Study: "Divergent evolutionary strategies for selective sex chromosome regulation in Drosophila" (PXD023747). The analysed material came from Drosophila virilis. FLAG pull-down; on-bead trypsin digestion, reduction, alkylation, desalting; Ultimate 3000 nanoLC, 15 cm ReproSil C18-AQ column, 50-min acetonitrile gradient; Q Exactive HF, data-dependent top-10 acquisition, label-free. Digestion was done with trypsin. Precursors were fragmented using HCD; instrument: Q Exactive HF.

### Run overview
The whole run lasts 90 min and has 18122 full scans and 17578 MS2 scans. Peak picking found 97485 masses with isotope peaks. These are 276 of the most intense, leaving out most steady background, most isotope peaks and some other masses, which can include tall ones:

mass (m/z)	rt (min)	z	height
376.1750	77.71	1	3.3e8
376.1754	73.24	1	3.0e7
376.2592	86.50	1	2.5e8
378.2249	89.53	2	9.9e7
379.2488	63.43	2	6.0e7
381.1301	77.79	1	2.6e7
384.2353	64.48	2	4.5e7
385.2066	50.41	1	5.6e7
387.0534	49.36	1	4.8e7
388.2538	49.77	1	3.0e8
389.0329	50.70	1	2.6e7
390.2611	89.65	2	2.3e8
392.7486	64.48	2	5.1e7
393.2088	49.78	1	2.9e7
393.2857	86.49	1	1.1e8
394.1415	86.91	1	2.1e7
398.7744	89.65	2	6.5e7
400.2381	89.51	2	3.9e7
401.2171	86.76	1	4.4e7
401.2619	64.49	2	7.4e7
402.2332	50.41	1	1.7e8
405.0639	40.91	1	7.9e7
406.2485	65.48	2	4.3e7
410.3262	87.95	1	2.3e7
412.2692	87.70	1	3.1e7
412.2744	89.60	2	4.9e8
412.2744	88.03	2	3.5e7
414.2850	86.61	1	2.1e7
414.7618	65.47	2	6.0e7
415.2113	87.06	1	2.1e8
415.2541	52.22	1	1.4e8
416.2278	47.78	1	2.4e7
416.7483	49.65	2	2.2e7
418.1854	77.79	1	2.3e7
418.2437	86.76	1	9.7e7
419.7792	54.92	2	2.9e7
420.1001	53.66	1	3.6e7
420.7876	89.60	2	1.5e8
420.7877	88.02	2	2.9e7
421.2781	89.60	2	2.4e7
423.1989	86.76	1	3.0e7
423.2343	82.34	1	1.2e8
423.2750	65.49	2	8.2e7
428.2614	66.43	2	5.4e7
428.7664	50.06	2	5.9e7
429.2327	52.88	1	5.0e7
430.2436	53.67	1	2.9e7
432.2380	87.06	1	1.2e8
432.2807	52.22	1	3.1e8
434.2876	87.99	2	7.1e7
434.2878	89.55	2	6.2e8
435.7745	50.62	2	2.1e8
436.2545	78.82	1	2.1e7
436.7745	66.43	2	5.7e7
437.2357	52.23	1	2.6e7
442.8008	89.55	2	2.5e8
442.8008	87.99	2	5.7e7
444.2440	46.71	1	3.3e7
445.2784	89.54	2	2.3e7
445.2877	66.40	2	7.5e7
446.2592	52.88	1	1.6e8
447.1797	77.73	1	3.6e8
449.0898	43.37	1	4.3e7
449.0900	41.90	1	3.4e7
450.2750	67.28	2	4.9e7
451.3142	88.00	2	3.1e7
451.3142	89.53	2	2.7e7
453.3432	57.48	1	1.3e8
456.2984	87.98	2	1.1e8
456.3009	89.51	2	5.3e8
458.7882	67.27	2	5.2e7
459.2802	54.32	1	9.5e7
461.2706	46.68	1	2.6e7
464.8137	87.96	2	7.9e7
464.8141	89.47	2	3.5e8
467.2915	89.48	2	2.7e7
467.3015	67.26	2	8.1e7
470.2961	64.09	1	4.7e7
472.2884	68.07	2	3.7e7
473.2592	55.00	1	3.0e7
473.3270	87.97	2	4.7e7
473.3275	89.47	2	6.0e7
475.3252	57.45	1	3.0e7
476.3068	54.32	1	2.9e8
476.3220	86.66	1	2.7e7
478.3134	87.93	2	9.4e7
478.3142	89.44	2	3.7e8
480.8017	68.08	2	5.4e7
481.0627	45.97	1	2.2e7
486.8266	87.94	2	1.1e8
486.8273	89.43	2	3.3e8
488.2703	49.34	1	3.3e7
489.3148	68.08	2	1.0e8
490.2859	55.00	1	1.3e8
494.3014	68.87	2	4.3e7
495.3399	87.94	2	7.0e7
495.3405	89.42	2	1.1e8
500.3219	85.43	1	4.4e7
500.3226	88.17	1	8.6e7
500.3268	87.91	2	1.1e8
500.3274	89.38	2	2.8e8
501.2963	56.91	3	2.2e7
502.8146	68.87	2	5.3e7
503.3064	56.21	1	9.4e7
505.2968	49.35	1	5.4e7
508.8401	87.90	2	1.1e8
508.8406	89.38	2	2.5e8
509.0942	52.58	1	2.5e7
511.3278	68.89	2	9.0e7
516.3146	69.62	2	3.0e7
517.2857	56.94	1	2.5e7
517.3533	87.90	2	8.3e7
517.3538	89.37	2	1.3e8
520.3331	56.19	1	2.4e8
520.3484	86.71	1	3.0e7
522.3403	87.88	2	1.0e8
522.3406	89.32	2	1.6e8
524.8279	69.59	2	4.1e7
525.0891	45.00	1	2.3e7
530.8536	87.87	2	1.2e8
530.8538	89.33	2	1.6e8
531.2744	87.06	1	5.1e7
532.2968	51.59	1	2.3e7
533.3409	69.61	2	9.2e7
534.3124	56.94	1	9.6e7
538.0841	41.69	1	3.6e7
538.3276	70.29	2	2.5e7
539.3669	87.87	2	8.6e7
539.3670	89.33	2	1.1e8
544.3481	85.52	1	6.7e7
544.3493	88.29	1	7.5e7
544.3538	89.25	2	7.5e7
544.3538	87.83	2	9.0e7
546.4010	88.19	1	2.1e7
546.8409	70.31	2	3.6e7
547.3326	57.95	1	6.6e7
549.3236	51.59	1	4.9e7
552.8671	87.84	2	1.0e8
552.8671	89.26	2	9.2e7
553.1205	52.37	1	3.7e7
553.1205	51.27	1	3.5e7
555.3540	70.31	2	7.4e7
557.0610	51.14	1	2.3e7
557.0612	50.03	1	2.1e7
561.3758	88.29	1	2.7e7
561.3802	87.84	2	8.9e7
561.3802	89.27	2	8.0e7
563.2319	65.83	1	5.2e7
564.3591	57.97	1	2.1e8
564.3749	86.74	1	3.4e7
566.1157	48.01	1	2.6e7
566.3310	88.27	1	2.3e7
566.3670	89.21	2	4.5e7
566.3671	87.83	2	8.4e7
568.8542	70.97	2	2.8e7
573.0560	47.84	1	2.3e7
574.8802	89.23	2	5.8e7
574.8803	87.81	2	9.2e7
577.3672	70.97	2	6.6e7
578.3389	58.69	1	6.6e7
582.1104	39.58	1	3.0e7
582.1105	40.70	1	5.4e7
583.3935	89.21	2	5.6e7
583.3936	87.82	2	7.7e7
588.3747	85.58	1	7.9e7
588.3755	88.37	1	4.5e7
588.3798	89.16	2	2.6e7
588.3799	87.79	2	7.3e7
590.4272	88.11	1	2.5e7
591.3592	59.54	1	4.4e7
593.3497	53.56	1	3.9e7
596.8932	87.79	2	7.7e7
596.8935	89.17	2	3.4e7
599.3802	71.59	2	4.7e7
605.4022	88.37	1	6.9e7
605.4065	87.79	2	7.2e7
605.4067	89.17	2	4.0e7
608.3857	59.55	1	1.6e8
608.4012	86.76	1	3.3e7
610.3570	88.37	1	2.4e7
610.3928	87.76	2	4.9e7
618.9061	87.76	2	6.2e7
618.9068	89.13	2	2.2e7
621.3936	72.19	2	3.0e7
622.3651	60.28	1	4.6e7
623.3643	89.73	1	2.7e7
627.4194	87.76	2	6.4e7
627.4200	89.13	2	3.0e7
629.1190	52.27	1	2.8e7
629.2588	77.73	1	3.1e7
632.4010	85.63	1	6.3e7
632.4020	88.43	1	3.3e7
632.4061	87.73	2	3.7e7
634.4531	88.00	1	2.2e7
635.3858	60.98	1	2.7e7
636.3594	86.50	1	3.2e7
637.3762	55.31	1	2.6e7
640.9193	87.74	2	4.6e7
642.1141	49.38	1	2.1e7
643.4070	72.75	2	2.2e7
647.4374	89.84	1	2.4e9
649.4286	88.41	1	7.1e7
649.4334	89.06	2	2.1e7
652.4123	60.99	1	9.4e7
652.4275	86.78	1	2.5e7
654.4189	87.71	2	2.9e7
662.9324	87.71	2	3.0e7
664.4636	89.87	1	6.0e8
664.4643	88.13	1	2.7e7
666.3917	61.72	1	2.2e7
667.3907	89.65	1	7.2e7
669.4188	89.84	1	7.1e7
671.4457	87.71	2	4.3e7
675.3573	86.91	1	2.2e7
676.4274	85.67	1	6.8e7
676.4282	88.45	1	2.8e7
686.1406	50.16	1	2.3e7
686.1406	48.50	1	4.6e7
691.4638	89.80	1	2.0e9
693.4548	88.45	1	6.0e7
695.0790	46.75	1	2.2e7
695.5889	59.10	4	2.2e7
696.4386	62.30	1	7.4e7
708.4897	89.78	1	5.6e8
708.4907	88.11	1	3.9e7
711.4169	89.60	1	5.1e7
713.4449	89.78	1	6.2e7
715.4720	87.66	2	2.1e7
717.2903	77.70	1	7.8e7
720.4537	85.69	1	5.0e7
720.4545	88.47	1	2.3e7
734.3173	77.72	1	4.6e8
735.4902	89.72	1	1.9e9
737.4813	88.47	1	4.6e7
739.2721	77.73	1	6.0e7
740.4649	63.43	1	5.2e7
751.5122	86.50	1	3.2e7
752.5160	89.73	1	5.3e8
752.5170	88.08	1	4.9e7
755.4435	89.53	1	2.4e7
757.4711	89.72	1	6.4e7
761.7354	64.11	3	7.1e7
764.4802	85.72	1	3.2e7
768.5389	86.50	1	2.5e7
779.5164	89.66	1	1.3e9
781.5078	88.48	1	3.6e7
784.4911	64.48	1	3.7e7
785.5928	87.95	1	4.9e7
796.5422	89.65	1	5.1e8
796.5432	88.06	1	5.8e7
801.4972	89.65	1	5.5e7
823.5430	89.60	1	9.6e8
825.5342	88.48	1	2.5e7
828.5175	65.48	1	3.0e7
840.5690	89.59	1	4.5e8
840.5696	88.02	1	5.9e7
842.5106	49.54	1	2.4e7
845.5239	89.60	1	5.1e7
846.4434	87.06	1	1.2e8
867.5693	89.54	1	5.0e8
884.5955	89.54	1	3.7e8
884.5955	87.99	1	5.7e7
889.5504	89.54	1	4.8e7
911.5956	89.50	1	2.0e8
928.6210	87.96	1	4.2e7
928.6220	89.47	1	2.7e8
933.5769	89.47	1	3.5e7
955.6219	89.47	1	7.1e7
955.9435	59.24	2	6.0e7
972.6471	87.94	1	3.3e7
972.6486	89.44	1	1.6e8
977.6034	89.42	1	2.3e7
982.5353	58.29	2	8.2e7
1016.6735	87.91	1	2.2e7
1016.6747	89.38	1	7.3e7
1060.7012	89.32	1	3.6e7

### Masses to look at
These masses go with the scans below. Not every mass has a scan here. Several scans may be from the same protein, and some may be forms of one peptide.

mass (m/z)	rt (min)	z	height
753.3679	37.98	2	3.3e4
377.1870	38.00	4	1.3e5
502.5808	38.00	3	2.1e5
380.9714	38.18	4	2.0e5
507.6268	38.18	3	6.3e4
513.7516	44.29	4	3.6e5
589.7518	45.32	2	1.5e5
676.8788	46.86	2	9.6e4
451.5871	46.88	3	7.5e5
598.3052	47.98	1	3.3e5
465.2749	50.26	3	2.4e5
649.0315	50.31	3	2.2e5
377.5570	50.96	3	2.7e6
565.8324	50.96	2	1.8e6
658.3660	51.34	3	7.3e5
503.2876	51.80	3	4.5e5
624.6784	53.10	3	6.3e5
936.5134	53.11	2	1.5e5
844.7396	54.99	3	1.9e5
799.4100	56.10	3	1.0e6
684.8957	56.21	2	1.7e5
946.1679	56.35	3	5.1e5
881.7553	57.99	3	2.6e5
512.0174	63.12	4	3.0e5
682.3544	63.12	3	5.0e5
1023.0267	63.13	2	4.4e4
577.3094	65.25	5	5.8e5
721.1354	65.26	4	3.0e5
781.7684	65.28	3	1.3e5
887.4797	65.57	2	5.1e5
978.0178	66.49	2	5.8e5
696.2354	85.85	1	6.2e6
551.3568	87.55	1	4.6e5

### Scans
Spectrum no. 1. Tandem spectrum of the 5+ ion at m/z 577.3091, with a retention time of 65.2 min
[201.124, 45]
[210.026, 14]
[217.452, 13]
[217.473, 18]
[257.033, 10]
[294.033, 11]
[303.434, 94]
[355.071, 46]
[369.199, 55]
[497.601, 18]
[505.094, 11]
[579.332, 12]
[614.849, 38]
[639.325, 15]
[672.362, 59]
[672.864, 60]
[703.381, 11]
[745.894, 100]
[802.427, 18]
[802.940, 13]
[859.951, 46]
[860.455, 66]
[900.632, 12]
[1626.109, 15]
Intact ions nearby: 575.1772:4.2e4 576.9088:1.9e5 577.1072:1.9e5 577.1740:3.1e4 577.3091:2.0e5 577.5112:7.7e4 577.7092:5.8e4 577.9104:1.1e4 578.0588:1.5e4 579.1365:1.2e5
Ion assignments: 369.199 [y3+ +HGR], 579.332 [y10++], 614.849 [y11++ +A], 672.362 [y12++ +D], 745.894 [y13++ +F], 497.601 [y13+++], 802.427 [y14++ +L], 859.951 [y15++ +D], 639.325 [b12++], 703.381 [b7-H2O+], 672.864 [y12++ M+1], 860.455 [y15++ M+1]
Proposed peptide: IAHGKVDVNEVDLFDAFRVATTIHGR picked at isotope +2, 0.90
Protein: RNA cytidine acetyltransferase (Dvir\GJ15181, B4MD85)

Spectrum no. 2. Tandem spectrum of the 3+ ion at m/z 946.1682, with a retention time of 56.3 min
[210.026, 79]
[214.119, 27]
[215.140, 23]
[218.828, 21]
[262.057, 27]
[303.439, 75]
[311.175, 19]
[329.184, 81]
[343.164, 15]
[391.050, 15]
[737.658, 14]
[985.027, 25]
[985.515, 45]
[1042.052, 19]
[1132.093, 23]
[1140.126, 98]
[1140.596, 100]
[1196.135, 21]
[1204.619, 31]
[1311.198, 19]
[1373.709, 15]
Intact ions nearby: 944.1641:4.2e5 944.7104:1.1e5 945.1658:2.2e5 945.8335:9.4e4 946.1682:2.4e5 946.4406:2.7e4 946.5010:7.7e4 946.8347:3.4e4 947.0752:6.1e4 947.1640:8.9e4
Ion assignments: 1373.709 [y12+], 985.027 [y18++], 1042.052 [y19++ +N], 1140.126 [y21++ +PV], 1204.619 [y22++ +E], 1311.198 [y24++ +NV], 215.140 [b2+ +TI], 329.184 [b3+ +N], 1140.596 [y10-NH3+], 1196.135 [y22-NH3++], 311.175 [b3-H2O+], 214.119 [int(NV)], 343.164 [int(NVE)]
Proposed peptide: TINVEPVNPAEIGKSENDNNLKAIQK picked at isotope +1, 0.60; anything else, 0.40
Protein: RNA cytidine acetyltransferase (Dvir\GJ15181, B4MD85), if the peptide is right

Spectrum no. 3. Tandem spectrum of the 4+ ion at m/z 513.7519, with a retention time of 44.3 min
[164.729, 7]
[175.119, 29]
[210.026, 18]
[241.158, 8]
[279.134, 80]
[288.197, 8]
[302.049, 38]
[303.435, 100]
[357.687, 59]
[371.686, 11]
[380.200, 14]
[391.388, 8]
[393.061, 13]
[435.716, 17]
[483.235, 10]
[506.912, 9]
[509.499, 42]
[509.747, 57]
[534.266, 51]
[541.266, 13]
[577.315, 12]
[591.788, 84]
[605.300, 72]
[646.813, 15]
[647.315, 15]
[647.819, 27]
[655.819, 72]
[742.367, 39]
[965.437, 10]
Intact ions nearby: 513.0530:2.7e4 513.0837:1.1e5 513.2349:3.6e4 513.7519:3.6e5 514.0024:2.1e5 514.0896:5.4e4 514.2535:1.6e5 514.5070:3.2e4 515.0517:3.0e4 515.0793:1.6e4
Ion assignments: 175.119 [y1+ +R], 541.266 [y8++], 591.788 [y9++ +T], 655.819 [y10++ +Q], 483.235 [y11+++ +H], 506.912 [y12+++ +A], 534.266 [b4+], 605.300 [b5+ +A], 742.367 [b6+ +H], 371.686 [b6++], 435.716 [b7++ +Q], 965.437 [y7-NH3+], 646.813 [y10-H2O++], 647.315 [y10-NH3++], 509.499 [parent-NH3++++], 509.747 [parent-NH3++++ M+1]
Proposed peptide: FRTEAHQTVTC(cam)RFNER, 0.90
Protein: RNA cytidine acetyltransferase (Dvir\GJ15181, B4MD85)

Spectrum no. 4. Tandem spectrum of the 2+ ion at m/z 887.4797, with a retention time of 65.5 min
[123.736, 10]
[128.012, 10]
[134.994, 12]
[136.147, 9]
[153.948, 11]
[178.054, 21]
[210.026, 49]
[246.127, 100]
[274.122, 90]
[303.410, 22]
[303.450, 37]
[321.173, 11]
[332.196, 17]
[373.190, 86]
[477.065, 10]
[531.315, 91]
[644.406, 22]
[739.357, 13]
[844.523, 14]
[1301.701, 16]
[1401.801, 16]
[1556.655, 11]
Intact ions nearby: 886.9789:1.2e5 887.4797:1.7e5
Ion assignments: 321.173 [y3+ +SSK], 531.315 [y5+ +PL], 644.406 [y6+ +L], 844.523 [y8+ +TV], 1301.701 [y12+], 274.122 [b2+ +C(cam)L], 373.190 [b3+ +V], 246.127 [a2+]
Proposed peptide: C(cam)LVVNDDLTVLPLSSK picked at isotope +1, 0.90
Protein: RNA cytidine acetyltransferase (Dvir\GJ15181, B4MD85)

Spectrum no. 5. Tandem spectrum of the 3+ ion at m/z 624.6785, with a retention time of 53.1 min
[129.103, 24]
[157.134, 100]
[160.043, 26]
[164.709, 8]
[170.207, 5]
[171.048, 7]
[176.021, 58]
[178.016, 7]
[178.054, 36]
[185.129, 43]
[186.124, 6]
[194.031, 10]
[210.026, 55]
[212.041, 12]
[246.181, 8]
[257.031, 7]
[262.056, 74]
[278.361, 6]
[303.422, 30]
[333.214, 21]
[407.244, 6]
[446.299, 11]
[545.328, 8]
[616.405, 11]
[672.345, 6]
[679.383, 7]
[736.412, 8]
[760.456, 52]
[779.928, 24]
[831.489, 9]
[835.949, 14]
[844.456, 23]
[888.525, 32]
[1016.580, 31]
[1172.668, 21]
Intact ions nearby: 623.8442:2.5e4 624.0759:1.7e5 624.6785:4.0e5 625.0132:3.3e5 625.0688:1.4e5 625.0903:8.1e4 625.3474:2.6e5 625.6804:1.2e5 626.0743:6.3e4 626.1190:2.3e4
Ion assignments: 246.181 [y2+ +VK], 333.214 [y3+ +S], 446.299 [y4+ +L], 616.405 [y6+ +GL], 760.456 [y8+ +GS], 831.489 [y9+ +A], 888.525 [y10+ +G], 1016.580 [y12+ +GA], 1172.668 [y14+ +GV], 679.383 [y16++ +GK], 736.412 [y17++ +N], 779.928 [y18++ +S], 844.456 [y19++ +E], 185.129 [b2+ +AL], 129.103 [y1-H2O+], 407.244 [y9-H2O++], 835.949 [y19-NH3++], 157.134 [a2+], 186.124 [int(GK)]
Proposed peptide: ALESNGKGVGAGAGSGLLSVK, 0.99
Protein: RNA cytidine acetyltransferase (Dvir\GJ15181, B4MD85)

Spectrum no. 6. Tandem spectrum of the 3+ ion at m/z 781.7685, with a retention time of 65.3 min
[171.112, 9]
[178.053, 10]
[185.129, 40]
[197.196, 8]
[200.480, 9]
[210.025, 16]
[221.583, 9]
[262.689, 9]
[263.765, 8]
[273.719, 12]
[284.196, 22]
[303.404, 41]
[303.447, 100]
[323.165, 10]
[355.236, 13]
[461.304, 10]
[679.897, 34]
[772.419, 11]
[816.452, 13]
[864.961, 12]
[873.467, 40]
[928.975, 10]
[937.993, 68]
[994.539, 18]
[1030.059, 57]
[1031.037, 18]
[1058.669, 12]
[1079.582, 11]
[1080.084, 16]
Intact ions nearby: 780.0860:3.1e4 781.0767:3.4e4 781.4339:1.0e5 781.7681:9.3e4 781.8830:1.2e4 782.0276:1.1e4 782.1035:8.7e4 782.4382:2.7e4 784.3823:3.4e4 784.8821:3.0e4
Ion assignments: 679.897 [y12++], 816.452 [y15++ +ASD], 873.467 [y16++ +N], 937.993 [y17++ +E], 994.539 [y18++ +I], 1030.059 [y19++ +A], 1079.582 [y20++ +V], 185.129 [b2+ +AI], 284.196 [b3+ +V], 355.236 [b4+ +A], 772.419 [y14-NH3++], 864.961 [y16-NH3++], 928.975 [y17-H2O++], 171.112 [int(VA)], 1080.084 [y20++ M+1]
Proposed peptide: AIVAIENASDVFVISSRPIGQR picked at isotope +1, 0.90
Protein: Small ribosomal subunit protein uS2 (sta, B4MB32)

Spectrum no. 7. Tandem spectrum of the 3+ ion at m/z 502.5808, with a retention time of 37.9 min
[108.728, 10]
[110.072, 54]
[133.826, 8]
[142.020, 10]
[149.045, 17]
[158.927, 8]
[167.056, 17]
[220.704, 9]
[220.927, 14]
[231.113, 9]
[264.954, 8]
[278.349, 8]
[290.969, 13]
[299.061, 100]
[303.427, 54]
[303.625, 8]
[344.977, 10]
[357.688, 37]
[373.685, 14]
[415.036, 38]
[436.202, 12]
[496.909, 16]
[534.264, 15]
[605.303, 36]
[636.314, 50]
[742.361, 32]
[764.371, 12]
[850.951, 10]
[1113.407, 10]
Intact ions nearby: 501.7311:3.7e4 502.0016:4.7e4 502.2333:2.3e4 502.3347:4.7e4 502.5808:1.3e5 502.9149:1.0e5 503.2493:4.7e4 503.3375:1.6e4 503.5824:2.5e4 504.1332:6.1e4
Compared with scan 3, this peptide measures about 546.26 Da lighter. Recurring here: scan 3's b4+, b5+ and b6+.
Ion assignments: 436.202 [y3+ +TC(cam)R], 636.314 [y5+ +TV], 764.371 [y6+ +Q], 534.264 [b4+], 605.303 [b5+ +A], 742.361 [b6+ +H], 373.685 [y6-H2O++], 496.909 [parent-NH3+++], 110.072 [Imm-H]
Proposed peptide: FRTEAHQTVTC(cam)R, 0.90
Protein: RNA cytidine acetyltransferase (Dvir\GJ15181, B4MD85)

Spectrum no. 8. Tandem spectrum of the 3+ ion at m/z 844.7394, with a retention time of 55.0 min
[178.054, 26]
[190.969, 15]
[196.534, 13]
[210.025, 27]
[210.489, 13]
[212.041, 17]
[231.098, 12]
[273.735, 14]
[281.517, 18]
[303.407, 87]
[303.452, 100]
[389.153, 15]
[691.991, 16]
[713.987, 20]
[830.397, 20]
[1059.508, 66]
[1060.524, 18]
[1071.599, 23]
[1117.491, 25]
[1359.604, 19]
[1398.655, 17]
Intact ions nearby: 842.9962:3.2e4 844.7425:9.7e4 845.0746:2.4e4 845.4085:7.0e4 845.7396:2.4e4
Ion assignments: 830.397 [y6+], 1059.508 [y9+ +GTA], 231.098 [b2+ +TE], 1117.491 [b10+]
Proposed peptide: TEVQHYSGTNIELGTAC(cam)GKYFR picked at isotope +1, 0.60; anything else, 0.40
Protein: Large ribosomal subunit protein eL30 (Dvir\GJ18560, B4MGB7), if the peptide is right

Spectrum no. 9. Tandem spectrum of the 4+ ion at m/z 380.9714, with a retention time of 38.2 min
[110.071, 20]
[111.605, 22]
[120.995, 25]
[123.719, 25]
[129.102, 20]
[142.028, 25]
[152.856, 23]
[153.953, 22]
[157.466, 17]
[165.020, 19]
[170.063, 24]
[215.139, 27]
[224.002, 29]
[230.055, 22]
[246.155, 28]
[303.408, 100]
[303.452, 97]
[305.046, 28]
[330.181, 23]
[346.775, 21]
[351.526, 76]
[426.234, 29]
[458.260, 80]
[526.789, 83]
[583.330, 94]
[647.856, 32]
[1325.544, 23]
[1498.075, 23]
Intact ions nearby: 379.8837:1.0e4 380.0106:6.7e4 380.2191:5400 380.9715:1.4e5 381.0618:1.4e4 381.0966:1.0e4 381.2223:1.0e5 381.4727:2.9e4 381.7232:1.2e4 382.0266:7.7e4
Ion assignments: 246.155 [y2+ +AR], 330.181 [y5++ +RQE], 458.260 [y7++ +KQ], 526.789 [y8++ +H], 351.526 [y8+++], 583.330 [y9++ +L], 647.856 [y10++ +E], 110.071 [Imm-H]
Proposed peptide: LLELHKQRQEAR, 0.95
Protein: Pre-mRNA-splicing factor SYF2 (Dvir\GJ20403, B4LPI5)

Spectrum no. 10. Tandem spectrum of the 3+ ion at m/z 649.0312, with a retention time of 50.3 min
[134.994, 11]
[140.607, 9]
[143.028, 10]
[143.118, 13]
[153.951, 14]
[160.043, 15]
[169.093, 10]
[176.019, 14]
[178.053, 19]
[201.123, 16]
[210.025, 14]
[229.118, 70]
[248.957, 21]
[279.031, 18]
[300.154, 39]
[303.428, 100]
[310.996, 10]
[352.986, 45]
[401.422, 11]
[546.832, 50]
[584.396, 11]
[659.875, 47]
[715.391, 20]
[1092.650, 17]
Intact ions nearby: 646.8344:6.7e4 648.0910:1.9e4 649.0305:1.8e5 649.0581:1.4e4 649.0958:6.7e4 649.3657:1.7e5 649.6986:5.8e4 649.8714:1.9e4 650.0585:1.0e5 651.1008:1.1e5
Ion assignments: 1092.650 [y10+], 546.832 [y10++], 659.875 [y12++ +PE], 229.118 [b2+ +LD], 300.154 [b3+ +A], 715.391 [y13-H2O++], 201.123 [a2+]
Proposed peptide: LDAVVEPEPNLGPPKNKK, 0.60; anything else, 0.40
Protein: RNA cytidine acetyltransferase (Dvir\GJ15181, B4MD85), if the peptide is right

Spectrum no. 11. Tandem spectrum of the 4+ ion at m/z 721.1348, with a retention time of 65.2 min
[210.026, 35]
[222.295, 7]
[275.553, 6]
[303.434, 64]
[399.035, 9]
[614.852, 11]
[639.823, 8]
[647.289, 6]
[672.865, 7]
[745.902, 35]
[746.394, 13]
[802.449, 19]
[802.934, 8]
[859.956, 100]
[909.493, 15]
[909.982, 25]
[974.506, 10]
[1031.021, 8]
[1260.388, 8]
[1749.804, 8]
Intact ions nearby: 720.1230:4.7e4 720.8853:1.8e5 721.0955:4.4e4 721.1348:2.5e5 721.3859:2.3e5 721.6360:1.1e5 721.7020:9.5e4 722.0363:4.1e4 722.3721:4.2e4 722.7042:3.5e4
Ion assignments: 614.852 [y11++], 745.902 [y13++ +FD], 802.449 [y14++ +L], 859.956 [y15++ +D], 909.493 [y16++ +V]
Proposed peptide: IAHGKVDVNEVDLFDAFRVATTIHGR picked at isotope +1, 0.60; anything else, 0.40
Protein: RNA cytidine acetyltransferase (Dvir\GJ15181, B4MD85), if the peptide is right

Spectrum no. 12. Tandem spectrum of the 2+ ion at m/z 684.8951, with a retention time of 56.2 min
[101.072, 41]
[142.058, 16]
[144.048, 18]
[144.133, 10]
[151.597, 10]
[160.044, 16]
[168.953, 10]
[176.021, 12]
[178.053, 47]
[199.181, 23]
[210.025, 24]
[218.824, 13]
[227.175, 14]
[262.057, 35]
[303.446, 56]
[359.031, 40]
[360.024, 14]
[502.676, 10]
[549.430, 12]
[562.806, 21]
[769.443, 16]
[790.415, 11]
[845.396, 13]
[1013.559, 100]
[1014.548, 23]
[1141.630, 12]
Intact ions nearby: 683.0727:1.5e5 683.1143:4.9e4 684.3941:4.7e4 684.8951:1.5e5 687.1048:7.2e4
Ion assignments: 769.443 [y7+], 1013.559 [y9+ +PF], 1141.630 [y10+ +Q], 227.175 [b2+ +LL], 562.806 [y10-NH3++], 199.181 [a2+], 101.072 [Imm-Q]
Proposed peptide: LLQPFGTVHSIR picked at isotope +1, 0.60; anything else, 0.40
Protein: RRM domain-containing protein (Dvir\GJ23196, B4M006), if the peptide is right

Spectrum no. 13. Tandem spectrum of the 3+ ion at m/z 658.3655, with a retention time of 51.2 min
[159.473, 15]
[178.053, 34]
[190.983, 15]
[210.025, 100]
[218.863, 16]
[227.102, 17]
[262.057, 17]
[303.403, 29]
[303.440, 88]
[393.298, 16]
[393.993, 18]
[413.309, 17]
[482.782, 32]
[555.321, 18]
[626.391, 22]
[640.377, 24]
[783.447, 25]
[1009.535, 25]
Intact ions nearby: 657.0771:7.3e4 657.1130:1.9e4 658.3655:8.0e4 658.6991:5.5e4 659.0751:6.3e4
Ion assignments: 640.377 [y6+], 482.782 [y9++ +PNL], 555.321 [b5+], 783.447 [b7+ +VE], 1009.535 [b9+ +PE]
Proposed peptide: RLDAVVEPEPNLGPPKNK, 0.60; anything else, 0.40
Protein: RNA cytidine acetyltransferase (Dvir\GJ15181, B4MD85), if the peptide is right

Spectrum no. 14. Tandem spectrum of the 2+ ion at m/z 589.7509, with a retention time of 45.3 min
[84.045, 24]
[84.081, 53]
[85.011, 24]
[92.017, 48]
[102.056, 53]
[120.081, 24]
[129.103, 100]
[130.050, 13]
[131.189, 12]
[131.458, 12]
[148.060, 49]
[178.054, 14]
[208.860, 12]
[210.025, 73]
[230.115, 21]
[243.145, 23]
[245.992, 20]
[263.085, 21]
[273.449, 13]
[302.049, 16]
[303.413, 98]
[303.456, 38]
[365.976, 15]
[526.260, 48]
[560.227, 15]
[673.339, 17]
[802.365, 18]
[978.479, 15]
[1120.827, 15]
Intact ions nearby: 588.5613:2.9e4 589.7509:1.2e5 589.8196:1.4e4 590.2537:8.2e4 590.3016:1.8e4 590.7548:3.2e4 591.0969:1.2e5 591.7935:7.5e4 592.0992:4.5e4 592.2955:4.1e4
Ion assignments: 148.060 [y1+ +E], 263.085 [y2+ +D], 243.145 [b2+ +KN], 526.260 [b5+ +PAD], 673.339 [b6+ +F], 802.365 [b7+ +E], 130.050 [y1-H2O+], 84.045 [Imm-E-H2O], 84.081 [Imm-K-NH3], 102.056 [Imm-E], 120.081 [Imm-F]
Proposed peptide: KNPADFENDE, 0.99
Protein: Cytochrome b-c1 complex subunit 8 (Dvir\GJ13165, B4LFR8)

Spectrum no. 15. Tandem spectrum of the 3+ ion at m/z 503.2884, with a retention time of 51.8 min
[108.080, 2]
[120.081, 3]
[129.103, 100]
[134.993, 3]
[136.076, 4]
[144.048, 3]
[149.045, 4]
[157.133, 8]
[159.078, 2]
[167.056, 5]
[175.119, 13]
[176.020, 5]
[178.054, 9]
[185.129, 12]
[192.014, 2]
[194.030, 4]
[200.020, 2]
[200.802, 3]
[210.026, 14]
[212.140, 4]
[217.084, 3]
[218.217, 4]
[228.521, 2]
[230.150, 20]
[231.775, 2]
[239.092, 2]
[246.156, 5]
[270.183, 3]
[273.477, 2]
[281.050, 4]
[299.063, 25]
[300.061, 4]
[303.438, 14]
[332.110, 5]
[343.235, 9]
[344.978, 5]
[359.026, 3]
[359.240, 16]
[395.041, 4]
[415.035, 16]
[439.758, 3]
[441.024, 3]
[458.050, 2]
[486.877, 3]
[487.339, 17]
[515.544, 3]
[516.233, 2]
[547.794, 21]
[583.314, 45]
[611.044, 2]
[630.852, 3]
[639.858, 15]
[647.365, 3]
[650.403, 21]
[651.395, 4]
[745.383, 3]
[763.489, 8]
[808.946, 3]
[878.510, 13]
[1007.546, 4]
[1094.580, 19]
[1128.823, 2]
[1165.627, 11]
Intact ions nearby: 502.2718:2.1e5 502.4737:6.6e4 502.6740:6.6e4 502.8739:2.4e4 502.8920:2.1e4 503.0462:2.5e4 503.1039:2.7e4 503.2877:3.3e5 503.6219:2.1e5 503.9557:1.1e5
Ion assignments: 175.119 [y1+ +R], 246.156 [y2+ +A], 359.240 [y3+ +L], 487.339 [y4+ +K], 650.403 [y5+ +Y], 763.489 [y6+ +L], 878.510 [y7+ +D], 439.758 [y7++], 1007.546 [y8+ +E], 1094.580 [y9+ +S], 547.794 [y9++], 1165.627 [y10+ +A], 583.314 [y10++], 639.858 [y11++ +I], 230.150 [b2+ +TK], 343.235 [b3+ +I], 745.383 [b7+], 630.852 [y11-H2O++], 212.140 [b2-H2O+], 157.133 [int(IA-CO)], 159.078 [int(AS)], 185.129 [int(IA)], 217.084 [int(SE)], 332.110 [int(SED)], 136.076 [Imm-Y]
Proposed peptide: TKIASEDLYKLAR, 0.99
Protein: Ribosome production factor 2 homolog (Dvir\GJ22542, B4M0W7)

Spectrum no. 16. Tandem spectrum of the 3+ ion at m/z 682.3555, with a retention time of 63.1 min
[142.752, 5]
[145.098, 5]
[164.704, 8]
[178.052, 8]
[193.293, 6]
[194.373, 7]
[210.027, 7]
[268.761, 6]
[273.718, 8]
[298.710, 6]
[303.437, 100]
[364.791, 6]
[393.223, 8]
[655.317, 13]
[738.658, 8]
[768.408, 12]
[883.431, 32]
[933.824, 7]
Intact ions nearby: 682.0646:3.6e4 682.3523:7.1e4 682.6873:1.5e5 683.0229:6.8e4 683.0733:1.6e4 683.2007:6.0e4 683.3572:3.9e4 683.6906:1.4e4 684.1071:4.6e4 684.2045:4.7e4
Ion assignments: 393.223 [y3+ +AFR], 655.317 [y5+ +FD], 768.408 [y6+ +L], 883.431 [y7+ +D]
Proposed peptide: IAHGKVDVNEVDLFDAFR, 0.60; anything else, 0.40
Protein: RNA cytidine acetyltransferase (Dvir\GJ15181, B4MD85), if the peptide is right

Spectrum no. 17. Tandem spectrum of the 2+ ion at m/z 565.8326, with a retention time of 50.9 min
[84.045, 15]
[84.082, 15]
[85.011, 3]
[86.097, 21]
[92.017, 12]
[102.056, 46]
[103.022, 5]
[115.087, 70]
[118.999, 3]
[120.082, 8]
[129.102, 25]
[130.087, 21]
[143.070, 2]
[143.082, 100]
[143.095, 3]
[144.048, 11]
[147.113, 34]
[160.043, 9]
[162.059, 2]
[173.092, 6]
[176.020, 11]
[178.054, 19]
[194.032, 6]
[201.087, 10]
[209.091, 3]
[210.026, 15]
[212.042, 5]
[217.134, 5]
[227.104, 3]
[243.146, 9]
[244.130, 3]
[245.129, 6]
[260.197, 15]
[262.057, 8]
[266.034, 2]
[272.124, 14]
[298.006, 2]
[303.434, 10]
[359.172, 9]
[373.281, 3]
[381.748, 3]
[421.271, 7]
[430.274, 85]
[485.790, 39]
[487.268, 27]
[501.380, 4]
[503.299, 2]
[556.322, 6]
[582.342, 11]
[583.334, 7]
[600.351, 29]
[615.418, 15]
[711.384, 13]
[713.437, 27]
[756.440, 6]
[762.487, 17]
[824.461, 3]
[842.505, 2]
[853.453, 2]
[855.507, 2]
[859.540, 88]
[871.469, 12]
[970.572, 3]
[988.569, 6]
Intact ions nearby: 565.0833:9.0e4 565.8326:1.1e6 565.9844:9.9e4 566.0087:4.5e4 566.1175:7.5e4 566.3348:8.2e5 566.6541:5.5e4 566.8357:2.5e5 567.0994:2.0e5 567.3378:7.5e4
Ion assignments: 147.113 [y1+ +K], 260.197 [y2+ +I], 373.281 [y3+ +I], 501.380 [y4+ +K], 615.418 [y5+ +N], 762.487 [y6+ +F], 381.748 [y6++], 859.540 [y7+ +P], 430.274 [y7++], 143.082 [b2+ +AA], 272.124 [b3+ +E], 871.469 [b8+], 129.102 [y1-H2O+], 130.087 [y1-NH3+], 970.572 [y8-H2O+], 485.790 [y8-H2O++], 853.453 [b8-H2O+], 115.087 [a2+], 244.130 [a3+], 173.092 [int(AE-CO)], 201.087 [int(AE)], 209.091 [int(EP-H2O)], 217.134 [int(PF-CO)], 227.104 [int(EP)], 243.146 [int(NK)], 245.129 [int(PF)], 359.172 [int(PFN)], 487.268 [int(PFNK)], 503.299 [int(FNKI)], 600.351 [int(PFNKI)], 713.437 [int(PFNKII)], 84.045 [Imm-E-H2O], 84.082 [Imm-K-NH3], 86.097 [Imm-L/I], 102.056 [Imm-E], 120.082 [Imm-F]
Proposed peptide: AAEPFNKIIK, 0.99
Protein: Large ribosomal subunit protein uL13 (Dvir\GJ11043, B4M520)

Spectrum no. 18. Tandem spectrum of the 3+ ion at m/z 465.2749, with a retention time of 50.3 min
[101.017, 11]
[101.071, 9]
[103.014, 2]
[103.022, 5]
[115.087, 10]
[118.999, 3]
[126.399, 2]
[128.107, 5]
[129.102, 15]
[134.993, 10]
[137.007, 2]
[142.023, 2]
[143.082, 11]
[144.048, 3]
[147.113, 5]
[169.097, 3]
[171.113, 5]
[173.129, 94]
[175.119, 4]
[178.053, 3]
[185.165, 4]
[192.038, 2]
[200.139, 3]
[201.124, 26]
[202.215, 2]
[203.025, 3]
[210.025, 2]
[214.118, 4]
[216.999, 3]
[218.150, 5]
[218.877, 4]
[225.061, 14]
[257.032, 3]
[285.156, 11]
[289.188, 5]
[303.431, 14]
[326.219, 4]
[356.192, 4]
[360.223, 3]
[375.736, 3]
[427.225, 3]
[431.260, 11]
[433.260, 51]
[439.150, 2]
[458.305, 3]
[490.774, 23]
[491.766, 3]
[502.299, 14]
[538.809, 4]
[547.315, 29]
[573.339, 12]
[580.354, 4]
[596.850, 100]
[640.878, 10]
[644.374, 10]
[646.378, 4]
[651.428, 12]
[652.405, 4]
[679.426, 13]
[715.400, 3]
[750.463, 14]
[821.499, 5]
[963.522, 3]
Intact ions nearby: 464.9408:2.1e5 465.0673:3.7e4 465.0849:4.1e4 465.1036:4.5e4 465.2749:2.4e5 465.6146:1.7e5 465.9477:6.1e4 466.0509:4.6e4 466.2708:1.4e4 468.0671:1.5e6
Ion assignments: 175.119 [y1+ +R], 458.305 [y4+ +LLG], 433.260 [y8++], 490.774 [y9++ +D], 547.315 [y10++ +I], 596.850 [y11++ +V], 646.378 [y12++ +V], 431.260 [y12+++], 201.124 [b2+ +TV], 963.522 [y9-NH3+], 173.129 [a2+], 171.113 [int(LG)]
Proposed peptide: TVVIDGRGHLLGR picked at isotope +1, 0.99
Protein: Large ribosomal subunit protein uL13 (Dvir\GJ11043, B4M520)

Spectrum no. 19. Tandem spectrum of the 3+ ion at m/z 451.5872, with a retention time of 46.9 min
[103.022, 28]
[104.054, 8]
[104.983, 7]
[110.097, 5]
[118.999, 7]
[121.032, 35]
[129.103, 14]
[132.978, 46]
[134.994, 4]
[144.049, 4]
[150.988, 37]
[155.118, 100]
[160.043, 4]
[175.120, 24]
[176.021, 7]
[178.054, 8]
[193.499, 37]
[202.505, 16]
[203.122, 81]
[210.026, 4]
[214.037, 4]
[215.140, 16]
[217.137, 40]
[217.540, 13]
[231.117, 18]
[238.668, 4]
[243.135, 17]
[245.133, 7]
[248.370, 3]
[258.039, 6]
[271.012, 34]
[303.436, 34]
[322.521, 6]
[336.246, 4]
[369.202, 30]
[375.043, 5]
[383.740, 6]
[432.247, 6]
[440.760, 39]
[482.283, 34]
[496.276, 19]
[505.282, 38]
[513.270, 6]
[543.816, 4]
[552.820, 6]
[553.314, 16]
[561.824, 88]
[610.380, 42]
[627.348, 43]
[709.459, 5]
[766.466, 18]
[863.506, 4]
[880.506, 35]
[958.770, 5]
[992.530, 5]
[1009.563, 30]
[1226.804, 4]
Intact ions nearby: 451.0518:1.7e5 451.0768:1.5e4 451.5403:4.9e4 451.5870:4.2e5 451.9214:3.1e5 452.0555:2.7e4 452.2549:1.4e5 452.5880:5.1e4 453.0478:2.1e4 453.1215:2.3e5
Ion assignments: 175.120 [y1+ +R], 369.202 [y3+ +GH], 482.283 [y4+ +L], 610.380 [y5+ +K], 709.459 [y6+ +V], 766.466 [y7+ +G], 383.740 [y7++], 880.506 [y8+ +N], 440.760 [y8++], 1009.563 [y9+ +E], 505.282 [y9++], 561.824 [y10++ +I], 627.348 [y11++ +M], 231.117 [b2+ +VM], 432.247 [y8-NH3++], 992.530 [y9-NH3+], 496.276 [y9-H2O++], 552.820 [y10-H2O++], 553.314 [y10-NH3++], 203.122 [a2+], 215.140 [int(IE-CO)], 217.137 [int(MI-CO)], 243.135 [int(IE)], 245.133 [int(MI)], 104.054 [Imm-M]
Proposed peptide: VMIENGVKLGHR, 0.99
Protein: RNA cytidine acetyltransferase (Dvir\GJ15181, B4MD85)

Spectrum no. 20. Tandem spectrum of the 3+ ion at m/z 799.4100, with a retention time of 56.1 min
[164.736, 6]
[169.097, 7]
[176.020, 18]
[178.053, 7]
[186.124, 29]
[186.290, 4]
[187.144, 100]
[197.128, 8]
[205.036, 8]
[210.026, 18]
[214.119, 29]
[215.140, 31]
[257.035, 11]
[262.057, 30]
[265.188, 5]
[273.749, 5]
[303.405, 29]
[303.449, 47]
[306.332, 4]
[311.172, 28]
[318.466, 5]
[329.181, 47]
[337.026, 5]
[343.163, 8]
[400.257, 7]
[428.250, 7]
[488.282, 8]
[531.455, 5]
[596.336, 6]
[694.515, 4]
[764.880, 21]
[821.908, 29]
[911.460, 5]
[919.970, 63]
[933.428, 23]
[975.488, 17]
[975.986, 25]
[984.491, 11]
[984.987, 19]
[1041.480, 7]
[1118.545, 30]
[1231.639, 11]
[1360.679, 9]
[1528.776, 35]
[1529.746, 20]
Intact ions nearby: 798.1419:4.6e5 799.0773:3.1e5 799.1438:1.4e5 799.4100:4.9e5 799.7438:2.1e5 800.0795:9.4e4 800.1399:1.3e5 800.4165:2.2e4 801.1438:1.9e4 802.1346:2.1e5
Ion assignments: 488.282 [y4+], 933.428 [y8+], 1118.545 [y10+ +GK], 1231.639 [y11+ +I], 1360.679 [y12+ +E], 1528.776 [y14+ +PA], 764.880 [y14++], 821.908 [y15++ +N], 919.970 [y17++ +PV], 984.491 [y18++ +E], 215.140 [b2+ +TI], 329.181 [b3+ +N], 428.250 [b4+ +V], 911.460 [y17-NH3++], 975.488 [y18-H2O++], 975.986 [y18-NH3++], 197.128 [b2-H2O+], 311.172 [b3-H2O+], 187.144 [a2+], 400.257 [a4+], 169.097 [int(PA)], 186.124 [int(GK)], 214.119 [int(NV)], 343.163 [int(NVE)], 984.987 [y18++ M+1]
Proposed peptide: TINVEPVNPAEIGKSENDNNLK picked at isotope +1, 0.99
Protein: RNA cytidine acetyltransferase (Dvir\GJ15181, B4MD85)

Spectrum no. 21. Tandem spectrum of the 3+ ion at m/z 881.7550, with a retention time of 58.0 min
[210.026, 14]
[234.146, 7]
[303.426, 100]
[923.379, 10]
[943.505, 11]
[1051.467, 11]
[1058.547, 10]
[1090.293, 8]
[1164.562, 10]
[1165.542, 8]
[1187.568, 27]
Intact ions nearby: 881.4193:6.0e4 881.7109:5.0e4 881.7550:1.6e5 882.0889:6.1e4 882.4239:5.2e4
Ion assignments: 234.146 [y2+ +SK], 923.379 [y8+], 1051.467 [y9+ +K], 1164.562 [y10+ +I], 943.505 [b8+], 1058.547 [b9+ +D], 1187.568 [b10+ +E]
Proposed peptide: RLQAEMTLDEYQIKGSEDDWSK picked at isotope +1, 0.90
Protein: RNA cytidine acetyltransferase (Dvir\GJ15181, B4MD85)

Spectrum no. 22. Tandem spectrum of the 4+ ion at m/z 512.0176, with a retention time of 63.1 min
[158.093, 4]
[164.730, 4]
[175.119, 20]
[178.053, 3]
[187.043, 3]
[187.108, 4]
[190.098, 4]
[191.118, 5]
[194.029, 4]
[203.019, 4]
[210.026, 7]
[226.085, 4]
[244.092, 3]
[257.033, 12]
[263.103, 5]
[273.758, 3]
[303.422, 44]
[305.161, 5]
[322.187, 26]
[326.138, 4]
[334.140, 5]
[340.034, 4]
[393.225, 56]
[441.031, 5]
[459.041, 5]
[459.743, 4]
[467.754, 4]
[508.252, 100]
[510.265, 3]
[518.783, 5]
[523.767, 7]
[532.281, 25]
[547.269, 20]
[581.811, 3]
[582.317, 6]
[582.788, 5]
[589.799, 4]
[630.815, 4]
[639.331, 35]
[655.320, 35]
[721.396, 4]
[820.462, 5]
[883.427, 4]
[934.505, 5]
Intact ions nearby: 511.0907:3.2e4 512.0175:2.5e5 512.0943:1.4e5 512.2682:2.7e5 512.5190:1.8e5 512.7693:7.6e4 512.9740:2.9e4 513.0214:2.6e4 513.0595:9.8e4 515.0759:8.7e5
Ion assignments: 175.119 [y1+ +R], 393.225 [y3+ +AF], 508.252 [y4+ +D], 655.320 [y5+ +F], 883.427 [y7+ +DL], 322.187 [b3+ +IAH], 721.396 [b7+], 820.462 [b8+ +V], 934.505 [b9+ +N], 467.754 [b9++], 532.281 [b10++ +E], 581.811 [b11++ +V], 639.331 [b12++ +D], 158.093 [y1-NH3+], 305.161 [y2-NH3+], 547.269 [y9-H2O++], 523.767 [b10-NH3++], 630.815 [b12-NH3++], 244.092 [int(NE)], 263.103 [int(FD)], 334.140 [int(FDA)]
Proposed peptide: IAHGKVDVNEVDLFDAFR, 0.99
Protein: RNA cytidine acetyltransferase (Dvir\GJ15181, B4MD85)

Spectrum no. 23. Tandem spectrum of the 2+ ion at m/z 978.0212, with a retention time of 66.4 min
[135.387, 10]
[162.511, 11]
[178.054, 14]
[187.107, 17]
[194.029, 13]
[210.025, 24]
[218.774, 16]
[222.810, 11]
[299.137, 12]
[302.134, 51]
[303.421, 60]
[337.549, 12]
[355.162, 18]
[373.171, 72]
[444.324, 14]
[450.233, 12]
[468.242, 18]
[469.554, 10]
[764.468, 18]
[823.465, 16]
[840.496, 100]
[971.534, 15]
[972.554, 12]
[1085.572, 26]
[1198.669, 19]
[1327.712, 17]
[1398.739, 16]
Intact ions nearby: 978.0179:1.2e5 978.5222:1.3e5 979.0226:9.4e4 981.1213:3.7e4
Ion assignments: 444.324 [y4+], 840.496 [y8+], 971.534 [y9+ +M], 1085.572 [y10+ +N], 1198.669 [y11+ +L], 1327.712 [y12+ +E], 1398.739 [y13+ +A], 187.107 [b2+ +SV], 302.134 [b3+ +D], 373.171 [b4+ +A], 823.465 [y8-NH3+], 355.162 [b4-H2O+], 468.242 [b5-H2O+]
Proposed peptide: SVDAIAAELNMPGNQLLAK, 0.99
Protein: RNA cytidine acetyltransferase (Dvir\GJ15181, B4MD85)

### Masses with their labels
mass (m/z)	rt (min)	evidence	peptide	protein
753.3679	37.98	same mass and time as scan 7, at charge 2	FRTEAHQTVTC(cam)R	RNA cytidine acetyltransferase (B4MD85)
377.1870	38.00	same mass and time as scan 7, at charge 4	FRTEAHQTVTC(cam)R	RNA cytidine acetyltransferase (B4MD85)
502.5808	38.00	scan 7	FRTEAHQTVTC(cam)R	RNA cytidine acetyltransferase (B4MD85)
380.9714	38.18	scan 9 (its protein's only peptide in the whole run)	LLELHKQRQEAR	Pre-mRNA-splicing factor SYF2 (B4LPI5) (rests on one peptide)
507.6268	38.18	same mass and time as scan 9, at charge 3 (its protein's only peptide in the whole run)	LLELHKQRQEAR	Pre-mRNA-splicing factor SYF2 (B4LPI5) (rests on one peptide)
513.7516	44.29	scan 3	FRTEAHQTVTC(cam)RFNER	RNA cytidine acetyltransferase (B4MD85)
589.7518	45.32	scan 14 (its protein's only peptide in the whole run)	KNPADFENDE	Cytochrome b-c1 complex subunit 8 (B4LFR8) (rests on one peptide)
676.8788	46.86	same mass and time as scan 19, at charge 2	VMIENGVKLGHR	RNA cytidine acetyltransferase (B4MD85)
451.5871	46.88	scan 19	VMIENGVKLGHR	RNA cytidine acetyltransferase (B4MD85)
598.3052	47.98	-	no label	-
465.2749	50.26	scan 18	TVVIDGRGHLLGR picked at isotope +1	Large ribosomal subunit protein uL13 (B4M520)
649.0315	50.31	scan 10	LDAVVEPEPNLGPPKNKK (uncertain)	RNA cytidine acetyltransferase (B4MD85), if the peptide is right
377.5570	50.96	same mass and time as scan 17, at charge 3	AAEPFNKIIK	Large ribosomal subunit protein uL13 (B4M520)
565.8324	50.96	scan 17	AAEPFNKIIK	Large ribosomal subunit protein uL13 (B4M520)
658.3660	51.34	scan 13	RLDAVVEPEPNLGPPKNK (uncertain)	RNA cytidine acetyltransferase (B4MD85), if the peptide is right
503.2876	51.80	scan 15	TKIASEDLYKLAR	Ribosome production factor 2 homolog (B4M0W7)
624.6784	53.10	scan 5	ALESNGKGVGAGAGSGLLSVK	RNA cytidine acetyltransferase (B4MD85)
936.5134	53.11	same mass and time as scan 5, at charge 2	ALESNGKGVGAGAGSGLLSVK	RNA cytidine acetyltransferase (B4MD85)
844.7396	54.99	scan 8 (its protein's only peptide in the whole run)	TEVQHYSGTNIELGTAC(cam)GKYFR picked at isotope +1 (uncertain)	Large ribosomal subunit protein eL30 (B4MGB7), if the peptide is right (rests on one peptide)
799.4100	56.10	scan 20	TINVEPVNPAEIGKSENDNNLK picked at isotope +1	RNA cytidine acetyltransferase (B4MD85)
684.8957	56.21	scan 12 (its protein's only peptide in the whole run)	LLQPFGTVHSIR picked at isotope +1 (uncertain)	RRM domain-containing protein (B4M006), if the peptide is right (rests on one peptide)
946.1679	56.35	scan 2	TINVEPVNPAEIGKSENDNNLKAIQK picked at isotope +1 (uncertain)	RNA cytidine acetyltransferase (B4MD85), if the peptide is right
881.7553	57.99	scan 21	RLQAEMTLDEYQIKGSEDDWSK picked at isotope +1	RNA cytidine acetyltransferase (B4MD85)
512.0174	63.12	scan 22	IAHGKVDVNEVDLFDAFR	RNA cytidine acetyltransferase (B4MD85)
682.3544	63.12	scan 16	IAHGKVDVNEVDLFDAFR (uncertain)	RNA cytidine acetyltransferase (B4MD85), if the peptide is right
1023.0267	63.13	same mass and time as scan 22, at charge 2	IAHGKVDVNEVDLFDAFR	RNA cytidine acetyltransferase (B4MD85)
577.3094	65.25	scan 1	IAHGKVDVNEVDLFDAFRVATTIHGR picked at isotope +2	RNA cytidine acetyltransferase (B4MD85)
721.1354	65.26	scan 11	IAHGKVDVNEVDLFDAFRVATTIHGR picked at isotope +1 (uncertain)	RNA cytidine acetyltransferase (B4MD85), if the peptide is right
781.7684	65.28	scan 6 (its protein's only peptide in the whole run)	AIVAIENASDVFVISSRPIGQR picked at isotope +1	sta (rests on one peptide)
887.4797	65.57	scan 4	C(cam)LVVNDDLTVLPLSSK picked at isotope +1	RNA cytidine acetyltransferase (B4MD85)
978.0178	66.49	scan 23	SVDAIAAELNMPGNQLLAK	RNA cytidine acetyltransferase (B4MD85)
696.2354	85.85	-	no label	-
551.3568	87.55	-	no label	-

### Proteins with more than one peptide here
- Scans 1, 3, 4, 5, 7, 19, 20, 21, 22 and 23: 10 peptides of RNA cytidine acetyltransferase (Dvir\GJ15181, B4MD85). These scans cover residues 12-23, 77-102, 168-183, 194-231, 847-865 and 929-971 of its 1010 residues. Scans 2, 10, 11, 13 and 16 may belong here too.
- Scans 17 and 18: 2 peptides of Large ribosomal subunit protein uL13 (Dvir\GJ11043, B4M520). These scans cover residues 8-20 and 190-199 of its 205 residues.